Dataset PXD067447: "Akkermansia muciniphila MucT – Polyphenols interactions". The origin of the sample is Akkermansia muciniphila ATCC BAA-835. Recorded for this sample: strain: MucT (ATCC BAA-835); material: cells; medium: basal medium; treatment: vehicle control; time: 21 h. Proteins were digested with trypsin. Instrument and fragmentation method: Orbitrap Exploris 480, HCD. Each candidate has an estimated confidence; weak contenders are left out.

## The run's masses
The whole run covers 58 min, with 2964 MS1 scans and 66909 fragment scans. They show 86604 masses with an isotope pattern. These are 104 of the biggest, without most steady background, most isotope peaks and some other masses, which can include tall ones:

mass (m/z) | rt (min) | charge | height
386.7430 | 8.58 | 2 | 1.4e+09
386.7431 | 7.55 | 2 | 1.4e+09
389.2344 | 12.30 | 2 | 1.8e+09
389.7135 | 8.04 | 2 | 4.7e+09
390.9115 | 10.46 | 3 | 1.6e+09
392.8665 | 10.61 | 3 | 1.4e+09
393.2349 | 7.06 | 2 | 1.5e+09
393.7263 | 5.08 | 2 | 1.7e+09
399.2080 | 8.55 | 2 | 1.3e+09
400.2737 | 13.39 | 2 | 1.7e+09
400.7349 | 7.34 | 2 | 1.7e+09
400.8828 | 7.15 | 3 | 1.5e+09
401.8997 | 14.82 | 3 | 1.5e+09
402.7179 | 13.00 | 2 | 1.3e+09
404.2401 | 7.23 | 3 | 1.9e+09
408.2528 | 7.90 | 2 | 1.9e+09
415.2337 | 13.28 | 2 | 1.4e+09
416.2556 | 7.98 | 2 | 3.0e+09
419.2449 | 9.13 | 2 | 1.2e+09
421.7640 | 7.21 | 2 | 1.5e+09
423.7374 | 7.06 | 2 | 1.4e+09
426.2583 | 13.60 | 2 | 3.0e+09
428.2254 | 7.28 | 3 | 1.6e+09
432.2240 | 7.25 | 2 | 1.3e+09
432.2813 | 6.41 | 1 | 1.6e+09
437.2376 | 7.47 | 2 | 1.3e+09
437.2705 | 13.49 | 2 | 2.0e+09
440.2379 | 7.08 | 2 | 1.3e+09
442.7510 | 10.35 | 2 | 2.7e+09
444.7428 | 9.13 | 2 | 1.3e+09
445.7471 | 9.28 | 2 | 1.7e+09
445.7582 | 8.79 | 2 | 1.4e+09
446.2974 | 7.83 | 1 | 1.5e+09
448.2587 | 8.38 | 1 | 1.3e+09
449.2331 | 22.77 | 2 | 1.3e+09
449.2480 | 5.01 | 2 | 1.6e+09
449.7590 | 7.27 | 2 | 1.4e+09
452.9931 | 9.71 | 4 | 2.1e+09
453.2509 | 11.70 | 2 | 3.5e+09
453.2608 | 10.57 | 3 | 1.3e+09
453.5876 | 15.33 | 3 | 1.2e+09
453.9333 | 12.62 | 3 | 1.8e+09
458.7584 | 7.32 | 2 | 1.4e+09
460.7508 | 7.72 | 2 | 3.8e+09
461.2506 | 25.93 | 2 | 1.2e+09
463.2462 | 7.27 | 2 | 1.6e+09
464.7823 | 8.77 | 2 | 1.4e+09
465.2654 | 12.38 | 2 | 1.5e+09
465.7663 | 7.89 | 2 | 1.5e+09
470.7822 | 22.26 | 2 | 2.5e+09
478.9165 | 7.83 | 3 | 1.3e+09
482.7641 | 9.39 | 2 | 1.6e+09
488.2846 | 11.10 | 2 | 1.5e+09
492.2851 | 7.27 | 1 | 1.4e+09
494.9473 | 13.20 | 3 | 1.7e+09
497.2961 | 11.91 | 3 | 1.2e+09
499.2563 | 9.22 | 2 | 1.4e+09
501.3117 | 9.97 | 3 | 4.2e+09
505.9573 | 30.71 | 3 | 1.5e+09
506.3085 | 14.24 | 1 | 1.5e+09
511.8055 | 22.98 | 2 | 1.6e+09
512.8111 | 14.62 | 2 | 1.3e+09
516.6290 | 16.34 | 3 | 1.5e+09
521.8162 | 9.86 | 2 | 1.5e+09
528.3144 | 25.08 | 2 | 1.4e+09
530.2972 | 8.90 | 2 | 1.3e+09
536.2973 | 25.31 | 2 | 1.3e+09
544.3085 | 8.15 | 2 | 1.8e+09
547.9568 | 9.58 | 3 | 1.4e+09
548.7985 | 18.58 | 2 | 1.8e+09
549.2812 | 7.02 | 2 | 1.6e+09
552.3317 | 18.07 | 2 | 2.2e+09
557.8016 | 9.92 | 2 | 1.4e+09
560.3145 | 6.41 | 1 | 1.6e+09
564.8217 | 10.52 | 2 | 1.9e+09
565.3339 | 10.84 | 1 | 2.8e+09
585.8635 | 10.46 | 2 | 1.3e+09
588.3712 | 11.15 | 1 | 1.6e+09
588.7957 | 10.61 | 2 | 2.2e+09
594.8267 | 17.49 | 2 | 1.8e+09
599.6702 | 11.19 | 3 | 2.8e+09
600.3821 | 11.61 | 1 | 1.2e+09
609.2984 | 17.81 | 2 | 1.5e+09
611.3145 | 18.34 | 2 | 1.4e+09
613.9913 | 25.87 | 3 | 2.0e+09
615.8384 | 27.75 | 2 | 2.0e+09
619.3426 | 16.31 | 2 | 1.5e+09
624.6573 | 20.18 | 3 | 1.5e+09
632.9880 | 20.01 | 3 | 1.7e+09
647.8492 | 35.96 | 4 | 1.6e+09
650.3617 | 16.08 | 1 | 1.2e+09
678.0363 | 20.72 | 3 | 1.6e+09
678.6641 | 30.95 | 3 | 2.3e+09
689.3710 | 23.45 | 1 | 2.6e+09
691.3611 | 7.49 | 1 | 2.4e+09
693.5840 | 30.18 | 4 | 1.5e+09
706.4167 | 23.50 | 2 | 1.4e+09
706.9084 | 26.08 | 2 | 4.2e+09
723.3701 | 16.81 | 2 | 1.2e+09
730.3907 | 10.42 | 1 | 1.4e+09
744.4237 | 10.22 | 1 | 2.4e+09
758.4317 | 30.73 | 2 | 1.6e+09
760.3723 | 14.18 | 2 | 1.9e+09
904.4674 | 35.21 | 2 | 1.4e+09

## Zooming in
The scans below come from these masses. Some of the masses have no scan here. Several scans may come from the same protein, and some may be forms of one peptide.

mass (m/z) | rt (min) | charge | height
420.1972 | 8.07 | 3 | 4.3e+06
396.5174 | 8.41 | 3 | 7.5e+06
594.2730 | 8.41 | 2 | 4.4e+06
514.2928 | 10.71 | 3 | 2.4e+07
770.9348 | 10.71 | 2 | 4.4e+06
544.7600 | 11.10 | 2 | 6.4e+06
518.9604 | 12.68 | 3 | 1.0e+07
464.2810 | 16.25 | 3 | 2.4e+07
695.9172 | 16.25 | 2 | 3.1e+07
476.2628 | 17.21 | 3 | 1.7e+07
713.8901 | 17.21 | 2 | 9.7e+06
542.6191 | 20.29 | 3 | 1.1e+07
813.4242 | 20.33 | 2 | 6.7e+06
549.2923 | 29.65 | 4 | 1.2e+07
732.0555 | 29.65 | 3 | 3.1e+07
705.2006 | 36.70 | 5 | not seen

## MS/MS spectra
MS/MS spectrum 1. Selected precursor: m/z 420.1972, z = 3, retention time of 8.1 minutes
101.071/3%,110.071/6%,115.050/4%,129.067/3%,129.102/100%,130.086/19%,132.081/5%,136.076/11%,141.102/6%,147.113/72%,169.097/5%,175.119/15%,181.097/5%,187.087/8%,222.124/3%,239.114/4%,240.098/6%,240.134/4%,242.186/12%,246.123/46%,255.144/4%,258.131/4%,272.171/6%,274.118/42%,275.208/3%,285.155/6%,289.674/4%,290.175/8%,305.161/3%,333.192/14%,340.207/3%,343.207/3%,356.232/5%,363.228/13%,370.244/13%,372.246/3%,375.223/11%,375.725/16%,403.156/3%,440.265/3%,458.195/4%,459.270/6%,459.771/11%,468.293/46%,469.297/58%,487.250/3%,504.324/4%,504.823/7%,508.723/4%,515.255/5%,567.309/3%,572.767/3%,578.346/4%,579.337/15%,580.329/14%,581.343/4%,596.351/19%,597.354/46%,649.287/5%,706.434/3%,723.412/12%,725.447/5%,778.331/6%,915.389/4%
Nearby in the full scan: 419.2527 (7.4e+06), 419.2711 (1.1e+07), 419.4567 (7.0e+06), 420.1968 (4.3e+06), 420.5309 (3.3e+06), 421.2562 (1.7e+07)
Possible sequences:
1. NKTHEC[Propionamide]NWR (prob. 40%)
Assignments:
101.071/3% none,110.071/6% Imm-H,115.050/4% none,129.067/3% none,129.102/100% none,130.086/19% none,132.081/5% none,136.076/11% none,141.102/6% none,147.113/72% none,169.097/5% none,175.119/15% y1,181.097/5% none,187.087/8% none,222.124/3% none,239.114/4% none,240.098/6% none,240.134/4% none,242.186/12% none,246.123/46% none,255.144/4% none,258.131/4% none,272.171/6% none,274.118/42% none,275.208/3% none,285.155/6% none,289.674/4% none,290.175/8% none,305.161/3% none,333.192/14% none,340.207/3% none,343.207/3% none,356.232/5% none,363.228/13% none,370.244/13% none,372.246/3% none,375.223/11% none,375.725/16% none,403.156/3% none,440.265/3% none,458.195/4% y6^2,459.270/6% none,459.771/11% none,468.293/46% none,469.297/58% none,487.250/3% none,504.324/4% none,504.823/7% none,508.723/4% y7^2,515.255/5% none,567.309/3% none,572.767/3% y8^2,578.346/4% none,579.337/15% none,580.329/14% none,581.343/4% none,596.351/19% none,597.354/46% none,649.287/5% y4,706.434/3% none,723.412/12% none,725.447/5% none,778.331/6% y5,915.389/4% y6

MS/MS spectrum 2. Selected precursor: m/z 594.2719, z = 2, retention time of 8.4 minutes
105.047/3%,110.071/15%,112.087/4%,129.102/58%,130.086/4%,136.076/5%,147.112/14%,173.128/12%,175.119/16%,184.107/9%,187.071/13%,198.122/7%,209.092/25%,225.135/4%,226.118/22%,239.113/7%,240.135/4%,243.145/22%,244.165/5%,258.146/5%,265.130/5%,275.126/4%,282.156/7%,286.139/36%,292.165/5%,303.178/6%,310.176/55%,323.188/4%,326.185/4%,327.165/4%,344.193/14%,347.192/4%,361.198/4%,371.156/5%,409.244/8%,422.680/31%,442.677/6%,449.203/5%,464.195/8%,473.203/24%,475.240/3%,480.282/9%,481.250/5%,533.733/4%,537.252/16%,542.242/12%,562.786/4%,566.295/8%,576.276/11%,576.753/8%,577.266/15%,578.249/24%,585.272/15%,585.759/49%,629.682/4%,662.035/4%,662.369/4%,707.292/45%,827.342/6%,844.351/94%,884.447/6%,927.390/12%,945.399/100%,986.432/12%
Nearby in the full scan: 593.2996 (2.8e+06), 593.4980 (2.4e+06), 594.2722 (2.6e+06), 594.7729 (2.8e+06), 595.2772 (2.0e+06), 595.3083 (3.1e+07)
Possible sequences:
1. NKTHECNWR (prob. 99%)
Assignments:
105.047/3% none,110.071/15% Imm-H,112.087/4% Imm-R-NH3,129.102/58% none,130.086/4% none,136.076/5% none,147.112/14% none,173.128/12% none,175.119/16% y1,184.107/9% none,187.071/13% none,198.122/7% none,209.092/25% none,225.135/4% b2-H2O,226.118/22% b2-NH3,239.113/7% int(TH),240.135/4% none,243.145/22% b2,244.165/5% none,258.146/5% none,265.130/5% none,275.126/4% none,282.156/7% none,286.139/36% none,292.165/5% none,303.178/6% none,310.176/55% none,323.188/4% none,326.185/4% b3-H2O,327.165/4% b3-NH3,344.193/14% b3,347.192/4% none,361.198/4% y2,371.156/5% none,409.244/8% none,422.680/31% y6^2,442.677/6% none,449.203/5% none,464.195/8% y7-H2O^2,473.203/24% y7^2,475.240/3% y3,480.282/9% none,481.250/5% b4,533.733/4% none,537.252/16% y8^2,542.242/12% none,562.786/4% none,566.295/8% none,576.276/11% none,576.753/8% none,577.266/15% none,578.249/24% y4,585.272/15% precursor-H2O^2,585.759/49% precursor-NH3^2,629.682/4% none,662.035/4% none,662.369/4% none,707.292/45% y5,827.342/6% b7,844.351/94% y6,884.447/6% none,927.390/12% y7-H2O,945.399/100% y7,986.432/12% none

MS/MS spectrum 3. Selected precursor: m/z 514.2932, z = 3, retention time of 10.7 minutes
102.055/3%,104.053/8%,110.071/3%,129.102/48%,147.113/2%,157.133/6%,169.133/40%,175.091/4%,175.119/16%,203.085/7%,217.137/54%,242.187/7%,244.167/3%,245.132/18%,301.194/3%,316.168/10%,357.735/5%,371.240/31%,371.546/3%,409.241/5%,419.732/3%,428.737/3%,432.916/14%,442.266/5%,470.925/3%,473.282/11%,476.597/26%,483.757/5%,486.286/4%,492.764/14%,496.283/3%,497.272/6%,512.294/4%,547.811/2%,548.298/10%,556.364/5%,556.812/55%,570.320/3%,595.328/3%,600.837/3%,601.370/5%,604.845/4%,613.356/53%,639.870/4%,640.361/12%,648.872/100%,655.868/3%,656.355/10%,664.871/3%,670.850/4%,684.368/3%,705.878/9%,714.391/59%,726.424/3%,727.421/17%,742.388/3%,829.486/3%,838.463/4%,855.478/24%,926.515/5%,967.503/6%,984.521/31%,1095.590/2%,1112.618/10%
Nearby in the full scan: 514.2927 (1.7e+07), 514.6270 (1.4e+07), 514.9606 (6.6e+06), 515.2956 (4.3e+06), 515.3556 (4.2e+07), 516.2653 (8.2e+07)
Possible sequences:
1. IMALKEQNGGKPVR (prob. 99%)
Assignments:
102.055/3% Imm-E,104.053/8% Imm-M,110.071/3% none,129.102/48% none,147.113/2% none,157.133/6% none,169.133/40% none,175.091/4% int(MA-CO),175.119/16% y1,203.085/7% int(MA),217.137/54% a2,242.187/7% int(LK),244.167/3% none,245.132/18% b2,301.194/3% none,316.168/10% b3,357.735/5% none,371.240/31% y3,371.546/3% none,409.241/5% y11^3,419.732/3% y8-NH3^2,428.737/3% none,432.916/14% y12^3,442.266/5% int(ALKE),470.925/3% none,473.282/11% none,476.597/26% y13^3,483.757/5% y9-H2O^2,486.286/4% none,492.764/14% y9^2,496.283/3% none,497.272/6% none,512.294/4% none,547.811/2% y10-H2O^2,548.298/10% y10-NH3^2,556.364/5% none,556.812/55% y10^2,570.320/3% none,595.328/3% none,600.837/3% none,601.370/5% none,604.845/4% y11-NH3^2,613.356/53% y11^2,639.870/4% y12-H2O^2,640.361/12% y12-NH3^2,648.872/100% y12^2,655.868/3% none,656.355/10% none,664.871/3% none,670.850/4% none,684.368/3% none,705.878/9% y13-NH3^2,714.391/59% y13^2,726.424/3% none,727.421/17% y7,742.388/3% none,829.486/3% none,838.463/4% none,855.478/24% y8,926.515/5% none,967.503/6% b9-H2O,984.521/31% y9,1095.590/2% y10-NH3,1112.618/10% y10

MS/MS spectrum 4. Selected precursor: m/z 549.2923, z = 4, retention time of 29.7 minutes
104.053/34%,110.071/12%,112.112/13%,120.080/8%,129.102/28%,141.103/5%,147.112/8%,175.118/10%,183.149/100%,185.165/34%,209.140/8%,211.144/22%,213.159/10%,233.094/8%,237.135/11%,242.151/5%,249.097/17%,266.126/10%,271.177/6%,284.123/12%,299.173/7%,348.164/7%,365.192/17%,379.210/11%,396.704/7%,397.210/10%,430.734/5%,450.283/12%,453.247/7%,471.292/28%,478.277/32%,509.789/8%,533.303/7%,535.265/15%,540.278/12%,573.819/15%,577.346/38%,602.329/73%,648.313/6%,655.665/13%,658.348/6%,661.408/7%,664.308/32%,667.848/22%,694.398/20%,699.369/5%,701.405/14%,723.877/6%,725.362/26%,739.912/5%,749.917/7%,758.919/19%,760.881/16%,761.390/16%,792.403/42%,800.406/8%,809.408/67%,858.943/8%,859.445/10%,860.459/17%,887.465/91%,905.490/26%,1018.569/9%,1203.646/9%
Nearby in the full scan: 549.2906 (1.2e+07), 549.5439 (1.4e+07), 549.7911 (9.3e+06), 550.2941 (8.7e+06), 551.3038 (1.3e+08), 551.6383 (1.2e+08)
Possible sequences:
1. VIQHVPADMGGALLKETMQR (prob. 99%)
Assignments:
104.053/34% Imm-M,110.071/12% Imm-H,112.112/13% none,120.080/8% none,129.102/28% none,141.103/5% none,147.112/8% none,175.118/10% y1,183.149/100% none,185.165/34% a2,209.140/8% int(HV-CO),211.144/22% none,213.159/10% b2,233.094/8% int(TM),237.135/11% int(HV),242.151/5% int(IQ),249.097/17% none,266.126/10% int(QH),271.177/6% none,284.123/12% int(PAD),299.173/7% int(GGAL),348.164/7% none,365.192/17% int(QHV),379.210/11% int(IQH),396.704/7% y6^2,397.210/10% none,430.734/5% b8^2,450.283/12% a4,453.247/7% y7^2,471.292/28% none,478.277/32% b4,509.789/8% y8^2,533.303/7% none,535.265/15% y4,540.278/12% none,573.819/15% y10^2,577.346/38% b5,602.329/73% y11^2,648.313/6% none,655.665/13% none,658.348/6% none,661.408/7% none,664.308/32% y5,667.848/22% y12^2,694.398/20% none,699.369/5% none,701.405/14% none,723.877/6% none,725.362/26% y13^2,739.912/5% none,749.917/7% none,758.919/19% none,760.881/16% y14^2,761.390/16% none,792.403/42% y6,800.406/8% y15-H2O^2,809.408/67% y15^2,858.943/8% y16^2,859.445/10% y16^2 13C,860.459/17% b8,887.465/91% none,905.490/26% y7,1018.569/9% y8,1203.646/9% y11

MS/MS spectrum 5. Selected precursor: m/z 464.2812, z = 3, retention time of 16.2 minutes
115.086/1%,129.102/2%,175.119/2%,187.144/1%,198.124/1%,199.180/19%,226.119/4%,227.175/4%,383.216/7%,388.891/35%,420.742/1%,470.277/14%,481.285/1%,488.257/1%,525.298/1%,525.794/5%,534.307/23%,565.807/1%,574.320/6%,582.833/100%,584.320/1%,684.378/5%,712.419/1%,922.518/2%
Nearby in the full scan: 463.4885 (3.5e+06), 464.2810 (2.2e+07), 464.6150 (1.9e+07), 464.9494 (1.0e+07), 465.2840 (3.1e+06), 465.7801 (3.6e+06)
Possible sequences:
1. LIPQVRPVANQR (prob. 99%)
Assignments:
115.086/1% none,129.102/2% none,175.119/2% y1,187.144/1% none,198.124/1% int(PQ-CO),199.180/19% a2,226.119/4% int(PQ),227.175/4% b2,383.216/7% none,388.891/35% y10^3,420.742/1% y7^2,470.277/14% y8^2,481.285/1% int(PQVR),488.257/1% y4,525.298/1% none,525.794/5% y9-NH3^2,534.307/23% y9^2,565.807/1% none,574.320/6% y10-NH3^2,582.833/100% y10^2,584.320/1% none,684.378/5% y6,712.419/1% none,922.518/2% y8-NH3

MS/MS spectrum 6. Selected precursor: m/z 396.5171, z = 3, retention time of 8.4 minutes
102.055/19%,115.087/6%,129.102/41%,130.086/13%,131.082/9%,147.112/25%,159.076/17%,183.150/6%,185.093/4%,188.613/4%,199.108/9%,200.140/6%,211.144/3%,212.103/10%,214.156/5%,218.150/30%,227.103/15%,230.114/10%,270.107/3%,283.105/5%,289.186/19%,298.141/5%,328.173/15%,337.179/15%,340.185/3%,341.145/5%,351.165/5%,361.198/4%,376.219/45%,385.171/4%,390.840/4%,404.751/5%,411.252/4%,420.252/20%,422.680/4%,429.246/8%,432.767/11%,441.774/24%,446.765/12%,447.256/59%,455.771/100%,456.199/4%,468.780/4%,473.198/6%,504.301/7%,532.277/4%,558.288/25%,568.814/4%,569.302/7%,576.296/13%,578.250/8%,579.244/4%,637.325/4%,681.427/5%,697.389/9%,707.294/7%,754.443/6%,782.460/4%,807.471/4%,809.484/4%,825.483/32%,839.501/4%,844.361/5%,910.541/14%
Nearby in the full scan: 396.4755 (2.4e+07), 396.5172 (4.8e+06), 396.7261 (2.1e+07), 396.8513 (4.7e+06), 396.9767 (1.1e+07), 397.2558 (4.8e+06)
The same neutral mass as scan 2, in a different charge state and at about the same time. Recurring here: that scan's y2, y4, y5 and y6^2.
Possible sequences:
1. NKTHECNWR (prob. 90%)
Assignments:
102.055/19% Imm-E,115.087/6% none,129.102/41% none,130.086/13% none,131.082/9% none,147.112/25% none,159.076/17% none,183.150/6% none,185.093/4% none,188.613/4% none,199.108/9% none,200.140/6% none,211.144/3% none,212.103/10% none,214.156/5% none,218.150/30% none,227.103/15% none,230.114/10% none,270.107/3% none,283.105/5% none,289.186/19% none,298.141/5% none,328.173/15% none,337.179/15% none,340.185/3% none,341.145/5% none,351.165/5% none,361.198/4% y2,376.219/45% none,385.171/4% none,390.840/4% precursor-NH3^3,404.751/5% none,411.252/4% none,420.252/20% none,422.680/4% y6^2,429.246/8% none,432.767/11% none,441.774/24% none,446.765/12% none,447.256/59% none,455.771/100% none,456.199/4% none,468.780/4% none,473.198/6% none,504.301/7% none,532.277/4% none,558.288/25% none,568.814/4% none,569.302/7% none,576.296/13% none,578.250/8% y4,579.244/4% none,637.325/4% none,681.427/5% none,697.389/9% none,707.294/7% y5,754.443/6% none,782.460/4% none,807.471/4% none,809.484/4% none,825.483/32% none,839.501/4% none,844.361/5% none,910.541/14% none

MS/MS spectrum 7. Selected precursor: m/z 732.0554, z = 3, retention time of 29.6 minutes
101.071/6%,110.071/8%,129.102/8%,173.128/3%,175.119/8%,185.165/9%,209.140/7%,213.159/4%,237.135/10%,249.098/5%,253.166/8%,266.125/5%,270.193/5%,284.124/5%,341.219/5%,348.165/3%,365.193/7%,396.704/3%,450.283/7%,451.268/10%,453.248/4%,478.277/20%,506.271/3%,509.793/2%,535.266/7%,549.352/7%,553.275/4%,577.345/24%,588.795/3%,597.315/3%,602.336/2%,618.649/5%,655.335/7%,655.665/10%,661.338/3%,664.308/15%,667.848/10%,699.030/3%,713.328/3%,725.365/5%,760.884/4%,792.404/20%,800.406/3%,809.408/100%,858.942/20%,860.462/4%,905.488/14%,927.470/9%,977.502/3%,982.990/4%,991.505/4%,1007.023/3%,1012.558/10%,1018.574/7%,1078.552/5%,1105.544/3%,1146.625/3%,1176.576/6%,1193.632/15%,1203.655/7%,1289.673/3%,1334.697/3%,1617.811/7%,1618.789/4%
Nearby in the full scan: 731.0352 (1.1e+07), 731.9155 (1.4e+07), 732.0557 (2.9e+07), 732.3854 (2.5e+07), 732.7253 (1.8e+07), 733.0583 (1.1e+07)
The same neutral mass as scan 4, at another charge and at about the same time. Recurring here: that scan's y8^2, y11, y11^2, y12^2, y13^2, y14^2, y15^2 and y16^2.
Possible sequences:
1. VIQHVPADMGGALLKETMQR (prob. 99%)
Assignments:
101.071/6% Imm-Q,110.071/8% Imm-H,129.102/8% none,173.128/3% none,175.119/8% y1,185.165/9% a2,209.140/7% int(HV-CO),213.159/4% b2,237.135/10% int(HV),249.098/5% none,253.166/8% none,266.125/5% int(QH),270.193/5% none,284.124/5% int(PAD),341.219/5% b3,348.165/3% none,365.193/7% int(QHV),396.704/3% y6^2,450.283/7% a4,451.268/10% none,453.248/4% y7^2,478.277/20% b4,506.271/3% none,509.793/2% y8^2,535.266/7% y4,549.352/7% a5,553.275/4% b11^2,577.345/24% b5,588.795/3% b12^2,597.315/3% none,602.336/2% y11^2,618.649/5% y17^3,655.335/7% none,655.665/10% none,661.338/3% y18^3,664.308/15% y5,667.848/10% y12^2,699.030/3% y19^3,713.328/3% none,725.365/5% y13^2,760.884/4% y14^2,792.404/20% y6,800.406/3% y15-H2O^2,809.408/100% y15^2,858.942/20% y16^2,860.462/4% b8,905.488/14% y7,927.470/9% y17^2,977.502/3% none,982.990/4% y18-NH3^2,991.505/4% b9,1007.023/3% none,1012.558/10% none,1018.574/7% y8,1078.552/5% none,1105.544/3% b11,1146.625/3% y10,1176.576/6% b12,1193.632/15% none,1203.655/7% y11,1289.673/3% b13,1334.697/3% y12,1617.811/7% y15,1618.789/4% none

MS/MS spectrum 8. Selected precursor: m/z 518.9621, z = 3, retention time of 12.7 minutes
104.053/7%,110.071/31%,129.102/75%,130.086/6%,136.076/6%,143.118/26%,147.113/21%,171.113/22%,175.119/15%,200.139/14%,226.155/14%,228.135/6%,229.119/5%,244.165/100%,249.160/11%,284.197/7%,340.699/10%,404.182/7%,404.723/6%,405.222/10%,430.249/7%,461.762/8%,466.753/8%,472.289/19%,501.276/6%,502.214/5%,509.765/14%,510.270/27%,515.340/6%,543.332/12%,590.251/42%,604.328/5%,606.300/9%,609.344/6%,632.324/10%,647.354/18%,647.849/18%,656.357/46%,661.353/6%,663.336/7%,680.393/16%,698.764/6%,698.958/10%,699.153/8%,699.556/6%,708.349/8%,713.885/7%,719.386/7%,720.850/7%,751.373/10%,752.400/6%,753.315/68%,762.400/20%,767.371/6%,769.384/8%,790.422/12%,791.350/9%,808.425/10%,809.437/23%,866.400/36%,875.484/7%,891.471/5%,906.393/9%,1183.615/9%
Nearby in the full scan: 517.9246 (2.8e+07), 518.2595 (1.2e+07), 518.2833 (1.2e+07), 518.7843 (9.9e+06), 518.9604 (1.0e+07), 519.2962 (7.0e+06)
Possible sequences:
1. KGMLIHLTSSKDPK (prob. 99%)
Assignments:
104.053/7% Imm-M,110.071/31% Imm-H,129.102/75% y1-H2O,130.086/6% y1-NH3,136.076/6% none,143.118/26% none,147.113/21% y1,171.113/22% none,175.119/15% none,200.139/14% none,226.155/14% y2-H2O,228.135/6% none,229.119/5% none,244.165/100% y2,249.160/11% none,284.197/7% none,340.699/10% b6^2,404.182/7% none,404.723/6% none,405.222/10% none,430.249/7% b4,461.762/8% none,466.753/8% none,472.289/19% none,501.276/6% none,502.214/5% none,509.765/14% none,510.270/27% none,515.340/6% a5,543.332/12% b5,590.251/42% none,604.328/5% none,606.300/9% none,609.344/6% none,632.324/10% none,647.354/18% b12-H2O^2,647.849/18% b12-NH3^2,656.357/46% b12^2,661.353/6% y6,663.336/7% none,680.393/16% b6,698.764/6% none,698.958/10% none,699.153/8% none,699.556/6% none,708.349/8% none,713.885/7% y13^2,719.386/7% none,720.850/7% none,751.373/10% none,752.400/6% none,753.315/68% none,762.400/20% y7,767.371/6% none,769.384/8% none,790.422/12% none,791.350/9% none,808.425/10% none,809.437/23% none,866.400/36% none,875.484/7% y8,891.471/5% none,906.393/9% none,1183.615/9% none

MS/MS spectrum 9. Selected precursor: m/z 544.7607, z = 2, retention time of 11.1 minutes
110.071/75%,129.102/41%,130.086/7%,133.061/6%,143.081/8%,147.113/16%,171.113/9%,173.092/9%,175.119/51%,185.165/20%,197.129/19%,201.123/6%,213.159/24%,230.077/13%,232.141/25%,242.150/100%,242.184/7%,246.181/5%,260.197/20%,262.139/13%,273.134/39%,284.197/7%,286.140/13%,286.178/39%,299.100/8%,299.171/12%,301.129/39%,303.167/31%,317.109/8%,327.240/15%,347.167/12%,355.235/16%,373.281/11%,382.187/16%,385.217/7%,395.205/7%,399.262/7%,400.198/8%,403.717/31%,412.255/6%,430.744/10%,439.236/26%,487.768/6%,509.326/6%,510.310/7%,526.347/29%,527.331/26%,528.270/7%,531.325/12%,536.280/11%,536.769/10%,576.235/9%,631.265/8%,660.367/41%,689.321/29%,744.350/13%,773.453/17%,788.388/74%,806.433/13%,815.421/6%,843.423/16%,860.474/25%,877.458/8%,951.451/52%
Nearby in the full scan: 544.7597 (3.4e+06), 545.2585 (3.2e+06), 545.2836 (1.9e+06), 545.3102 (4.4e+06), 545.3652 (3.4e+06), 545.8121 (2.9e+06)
Possible sequences:
1. HYVLNDDGR (prob. 99%)
Assignments:
110.071/75% Imm-H,129.102/41% none,130.086/7% none,133.061/6% none,143.081/8% none,147.113/16% none,171.113/9% none,173.092/9% none,175.119/51% y1,185.165/20% none,197.129/19% none,201.123/6% none,213.159/24% none,230.077/13% none,232.141/25% y2,242.150/100% none,242.184/7% none,246.181/5% none,260.197/20% none,262.139/13% none,273.134/39% a2,284.197/7% none,286.140/13% none,286.178/39% none,299.100/8% none,299.171/12% none,301.129/39% b2,303.167/31% none,317.109/8% none,327.240/15% none,347.167/12% y3,355.235/16% none,373.281/11% none,382.187/16% b3-H2O,385.217/7% none,395.205/7% none,399.262/7% none,400.198/8% b3,403.717/31% none,412.255/6% none,430.744/10% none,439.236/26% none,487.768/6% none,509.326/6% none,510.310/7% none,526.347/29% none,527.331/26% none,528.270/7% none,531.325/12% none,536.280/11% none,536.769/10% none,576.235/9% y5,631.265/8% none,660.367/41% none,689.321/29% y6,744.350/13% none,773.453/17% none,788.388/74% y7,806.433/13% none,815.421/6% none,843.423/16% none,860.474/25% none,877.458/8% none,951.451/52% y8

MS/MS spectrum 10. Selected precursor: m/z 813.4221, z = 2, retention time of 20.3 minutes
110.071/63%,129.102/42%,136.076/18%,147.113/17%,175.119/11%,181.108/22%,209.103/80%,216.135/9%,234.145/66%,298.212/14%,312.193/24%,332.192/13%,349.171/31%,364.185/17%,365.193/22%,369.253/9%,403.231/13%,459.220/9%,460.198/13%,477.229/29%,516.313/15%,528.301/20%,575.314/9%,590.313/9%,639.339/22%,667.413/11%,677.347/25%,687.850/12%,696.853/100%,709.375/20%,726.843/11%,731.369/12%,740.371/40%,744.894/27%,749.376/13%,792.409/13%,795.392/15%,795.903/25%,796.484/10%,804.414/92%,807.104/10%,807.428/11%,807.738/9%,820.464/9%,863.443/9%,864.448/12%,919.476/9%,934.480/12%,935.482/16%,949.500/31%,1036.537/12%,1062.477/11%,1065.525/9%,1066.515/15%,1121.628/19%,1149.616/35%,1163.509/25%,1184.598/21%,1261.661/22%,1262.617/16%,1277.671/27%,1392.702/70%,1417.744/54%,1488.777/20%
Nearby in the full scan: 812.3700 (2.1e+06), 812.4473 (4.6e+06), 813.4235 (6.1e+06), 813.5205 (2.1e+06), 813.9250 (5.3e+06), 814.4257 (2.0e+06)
Possible sequences:
1. HAGVWRIESIQDSK (prob. 99%)
Assignments:
110.071/63% Imm-H,129.102/42% y1-H2O,136.076/18% none,147.113/17% y1,175.119/11% none,181.108/22% a2,209.103/80% b2,216.135/9% y2-H2O,234.145/66% y2,298.212/14% none,312.193/24% none,332.192/13% none,349.171/31% y3,364.185/17% none,365.193/22% b4,369.253/9% none,403.231/13% none,459.220/9% y4-H2O,460.198/13% y4-NH3,477.229/29% y4,516.313/15% none,528.301/20% none,575.314/9% b10^2,590.313/9% y5,639.339/22% b11^2,667.413/11% none,677.347/25% y6,687.850/12% b12-H2O^2,696.853/100% b12^2,709.375/20% y12^2,726.843/11% none,731.369/12% b13-H2O^2,740.371/40% b13^2,744.894/27% y13^2,749.376/13% none,792.409/13% none,795.392/15% none,795.903/25% none,796.484/10% none,804.414/92% precursor-H2O^2,807.104/10% none,807.428/11% none,807.738/9% none,820.464/9% b7,863.443/9% none,864.448/12% none,919.476/9% y8,934.480/12% none,935.482/16% none,949.500/31% b8,1036.537/12% b9,1062.477/11% none,1065.525/9% none,1066.515/15% none,1121.628/19% a10,1149.616/35% b10,1163.509/25% none,1184.598/21% none,1261.661/22% y10,1262.617/16% none,1277.671/27% b11,1392.702/70% b12,1417.744/54% y12,1488.777/20% y13

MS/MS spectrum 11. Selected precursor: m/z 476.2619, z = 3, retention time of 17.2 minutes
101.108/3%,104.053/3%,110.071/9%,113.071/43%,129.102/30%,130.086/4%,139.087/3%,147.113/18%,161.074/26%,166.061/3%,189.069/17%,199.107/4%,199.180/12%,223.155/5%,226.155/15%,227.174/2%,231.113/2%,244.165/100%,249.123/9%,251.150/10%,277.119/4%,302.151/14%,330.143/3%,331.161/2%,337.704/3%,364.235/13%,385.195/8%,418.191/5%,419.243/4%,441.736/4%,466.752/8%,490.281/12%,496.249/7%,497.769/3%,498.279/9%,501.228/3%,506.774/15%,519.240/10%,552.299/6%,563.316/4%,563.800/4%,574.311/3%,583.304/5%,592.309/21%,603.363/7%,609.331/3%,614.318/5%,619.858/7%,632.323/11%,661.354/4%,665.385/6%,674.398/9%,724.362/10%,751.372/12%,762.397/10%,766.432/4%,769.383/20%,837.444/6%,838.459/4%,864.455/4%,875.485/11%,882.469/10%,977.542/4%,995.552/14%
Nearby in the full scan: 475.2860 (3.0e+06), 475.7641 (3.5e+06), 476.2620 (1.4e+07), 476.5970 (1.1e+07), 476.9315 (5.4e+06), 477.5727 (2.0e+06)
Relative to scan 8, this peptide measures about 128.10 Da lighter. Recurring here: that scan's y1, y2, y6, y7 and y8. Shifted by that mass, divided by the ion's charge: that scan's b4 to 302.151 (b3 here), b6 to 552.299 (b5 here), b12^2 to 592.309 (b11^2 here).
Possible sequences:
1. GMLIHLTSSKDPK (prob. 99%)
Assignments:
101.108/3% Imm-K,104.053/3% Imm-M,110.071/9% Imm-H,113.071/43% none,129.102/30% y1-H2O,130.086/4% y1-NH3,139.087/3% none,147.113/18% y1,161.074/26% a2,166.061/3% none,189.069/17% b2,199.107/4% none,199.180/12% int(LI-CO),223.155/5% int(IH-CO),226.155/15% y2-H2O,227.174/2% int(LI),231.113/2% none,244.165/100% y2,249.123/9% none,251.150/10% int(IH),277.119/4% none,302.151/14% b3,330.143/3% none,331.161/2% int(SKD),337.704/3% none,364.235/13% int(LIH),385.195/8% none,418.191/5% int(SSKD),419.243/4% none,441.736/4% none,466.752/8% none,490.281/12% none,496.249/7% none,497.769/3% y9-H2O^2,498.279/9% none,501.228/3% none,506.774/15% y9^2,519.240/10% none,552.299/6% b5,563.316/4% y10^2,563.800/4% none,574.311/3% none,583.304/5% b11-H2O^2,592.309/21% b11^2,603.363/7% none,609.331/3% none,614.318/5% none,619.858/7% y11^2,632.323/11% b12-NH3^2,661.354/4% y6,665.385/6% b6,674.398/9% none,724.362/10% none,751.372/12% none,762.397/10% y7,766.432/4% b7,769.383/20% none,837.444/6% none,838.459/4% none,864.455/4% none,875.485/11% y8,882.469/10% none,977.542/4% none,995.552/14% none

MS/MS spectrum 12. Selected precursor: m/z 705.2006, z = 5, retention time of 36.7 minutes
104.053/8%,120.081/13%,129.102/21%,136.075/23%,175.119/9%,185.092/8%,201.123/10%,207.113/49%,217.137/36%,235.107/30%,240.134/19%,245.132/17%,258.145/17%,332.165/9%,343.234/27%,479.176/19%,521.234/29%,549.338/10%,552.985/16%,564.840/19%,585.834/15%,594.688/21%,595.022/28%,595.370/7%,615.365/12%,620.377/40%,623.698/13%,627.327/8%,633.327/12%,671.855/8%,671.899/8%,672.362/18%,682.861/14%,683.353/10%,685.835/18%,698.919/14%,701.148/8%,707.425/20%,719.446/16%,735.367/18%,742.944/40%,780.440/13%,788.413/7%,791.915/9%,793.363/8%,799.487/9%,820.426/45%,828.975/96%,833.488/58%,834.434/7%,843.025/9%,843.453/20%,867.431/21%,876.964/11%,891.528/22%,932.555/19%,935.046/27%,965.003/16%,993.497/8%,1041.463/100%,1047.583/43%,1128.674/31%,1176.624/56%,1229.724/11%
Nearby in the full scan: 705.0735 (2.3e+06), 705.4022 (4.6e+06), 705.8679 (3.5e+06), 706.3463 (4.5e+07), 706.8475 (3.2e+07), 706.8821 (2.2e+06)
Possible sequences:
1. SLTHLHHALDAC[Propionamide]VLGLIPYIIPAHHNGLLRR (prob. 35%)
Assignments:
104.053/8% none,120.081/13% none,129.102/21% none,136.075/23% Imm-Y,175.119/9% y1,185.092/8% none,201.123/10% b2,207.113/49% none,217.137/36% none,235.107/30% none,240.134/19% none,245.132/17% none,258.145/17% none,332.165/9% none,343.234/27% none,479.176/19% none,521.234/29% none,549.338/10% none,552.985/16% y14^3,564.840/19% none,585.834/15% y10^2,594.688/21% none,595.022/28% none,595.370/7% none,615.365/12% none,620.377/40% none,623.698/13% none,627.327/8% none,633.327/12% none,671.855/8% none,671.899/8% none,672.362/18% none,682.861/14% none,683.353/10% none,685.835/18% b12^2,698.919/14% y12^2,701.148/8% none,707.425/20% none,719.446/16% none,735.367/18% b13^2,742.944/40% none,780.440/13% none,788.413/7% none,791.915/9% b14^2,793.363/8% none,799.487/9% none,820.426/45% b15^2,828.975/96% y14^2,833.488/58% none,834.434/7% none,843.025/9% none,843.453/20% none,867.431/21% none,876.964/11% b16^2,891.528/22% none,932.555/19% none,935.046/27% none,965.003/16% none,993.497/8% none,1041.463/100% none,1047.583/43% none,1128.674/31% none,1176.624/56% none,1229.724/11% none

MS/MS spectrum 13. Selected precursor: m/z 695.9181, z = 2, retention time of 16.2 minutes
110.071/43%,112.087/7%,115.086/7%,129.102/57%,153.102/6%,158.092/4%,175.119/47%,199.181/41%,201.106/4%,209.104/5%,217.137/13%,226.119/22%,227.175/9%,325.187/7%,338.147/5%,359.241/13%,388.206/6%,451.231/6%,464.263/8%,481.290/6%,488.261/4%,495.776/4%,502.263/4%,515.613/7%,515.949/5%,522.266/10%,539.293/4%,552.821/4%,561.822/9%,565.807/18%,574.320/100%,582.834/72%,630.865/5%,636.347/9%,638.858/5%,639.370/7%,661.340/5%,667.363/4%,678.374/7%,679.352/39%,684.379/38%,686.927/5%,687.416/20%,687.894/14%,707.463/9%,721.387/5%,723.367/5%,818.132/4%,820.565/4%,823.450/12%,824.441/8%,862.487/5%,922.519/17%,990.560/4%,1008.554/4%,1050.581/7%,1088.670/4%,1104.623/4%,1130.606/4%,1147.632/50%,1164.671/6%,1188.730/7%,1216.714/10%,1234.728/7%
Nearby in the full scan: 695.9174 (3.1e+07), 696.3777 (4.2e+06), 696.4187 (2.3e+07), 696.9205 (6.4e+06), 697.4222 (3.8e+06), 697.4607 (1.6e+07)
The same neutral mass as scan 5, in a different charge state and at about the same time. The peaks in common include that scan's b2, y1, y4, y6 and y10^2.
Possible sequences:
1. LIPQVRPVANQR (prob. 99%)
Assignments:
110.071/43% none,112.087/7% Imm-R-NH3,115.086/7% none,129.102/57% none,153.102/6% none,158.092/4% y1-NH3,175.119/47% y1,199.181/41% a2,201.106/4% none,209.104/5% none,217.137/13% none,226.119/22% int(PQ),227.175/9% b2,325.187/7% int(PQV),338.147/5% none,359.241/13% none,388.206/6% none,451.231/6% none,464.263/8% none,481.290/6% int(PQVR),488.261/4% y4,495.776/4% none,502.263/4% none,515.613/7% none,515.949/5% none,522.266/10% none,539.293/4% none,552.821/4% none,561.822/9% none,565.807/18% none,574.320/100% y10-NH3^2,582.834/72% y10^2,630.865/5% y11-NH3^2,636.347/9% none,638.858/5% none,639.370/7% y11^2,661.340/5% none,667.363/4% y6-NH3,678.374/7% none,679.352/39% none,684.379/38% y6,686.927/5% none,687.416/20% precursor-NH3^2,687.894/14% none,707.463/9% b6,721.387/5% none,723.367/5% none,818.132/4% none,820.565/4% none,823.450/12% y7-NH3,824.441/8% none,862.487/5% none,922.519/17% y8-NH3,990.560/4% none,1008.554/4% none,1050.581/7% y9-NH3,1088.670/4% b10,1104.623/4% none,1130.606/4% none,1147.632/50% y10-NH3,1164.671/6% y10,1188.730/7% none,1216.714/10% b11,1234.728/7% none

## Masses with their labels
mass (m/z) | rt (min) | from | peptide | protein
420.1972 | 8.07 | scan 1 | NKTHEC[Propionamide]NWR (only a guess) | HNH Cas9-type domain-containing protein (B2UP49), if the peptide is right
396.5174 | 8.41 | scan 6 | NKTHECNWR | HNH Cas9-type domain-containing protein (B2UP49)
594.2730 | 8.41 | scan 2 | NKTHECNWR | HNH Cas9-type domain-containing protein (B2UP49)
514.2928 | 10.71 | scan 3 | IMALKEQNGGKPVR | HNH Cas9-type domain-containing protein (B2UP49)
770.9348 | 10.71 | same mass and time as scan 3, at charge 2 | IMALKEQNGGKPVR | HNH Cas9-type domain-containing protein (B2UP49)
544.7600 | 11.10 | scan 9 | HYVLNDDGR | HNH Cas9-type domain-containing protein (B2UP49)
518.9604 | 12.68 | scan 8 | KGMLIHLTSSKDPK | HNH Cas9-type domain-containing protein (B2UP49)
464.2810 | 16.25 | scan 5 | LIPQVRPVANQR | HNH Cas9-type domain-containing protein (B2UP49)
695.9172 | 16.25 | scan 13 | LIPQVRPVANQR | HNH Cas9-type domain-containing protein (B2UP49)
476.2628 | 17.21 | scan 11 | GMLIHLTSSKDPK | HNH Cas9-type domain-containing protein (B2UP49)
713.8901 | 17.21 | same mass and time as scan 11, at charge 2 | GMLIHLTSSKDPK | HNH Cas9-type domain-containing protein (B2UP49)
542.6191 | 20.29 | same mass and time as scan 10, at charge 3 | HAGVWRIESIQDSK | HNH Cas9-type domain-containing protein (B2UP49)
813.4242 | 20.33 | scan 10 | HAGVWRIESIQDSK | HNH Cas9-type domain-containing protein (B2UP49)
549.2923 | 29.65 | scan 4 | VIQHVPADMGGALLKETMQR | HNH Cas9-type domain-containing protein (B2UP49)
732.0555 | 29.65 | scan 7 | VIQHVPADMGGALLKETMQR | HNH Cas9-type domain-containing protein (B2UP49)
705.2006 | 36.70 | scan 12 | SLTHLHHALDAC[Propionamide]VLGLIPYIIPAHHNGLLRR (only a guess) | HNH Cas9-type domain-containing protein (B2UP49), if the peptide is right

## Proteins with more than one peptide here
- Scans 2, 3, 4, 5, 6, 7, 8, 9, 10, 11 and 13: 8 peptides of HNH Cas9-type domain-containing protein (Amuc_2010, B2UP49). These scans cover residues 868-888, 911-930, 1007-1020, 1024-1051 and 1068-1076 of its 1101 residues. Scans 1 and 12 may belong here too.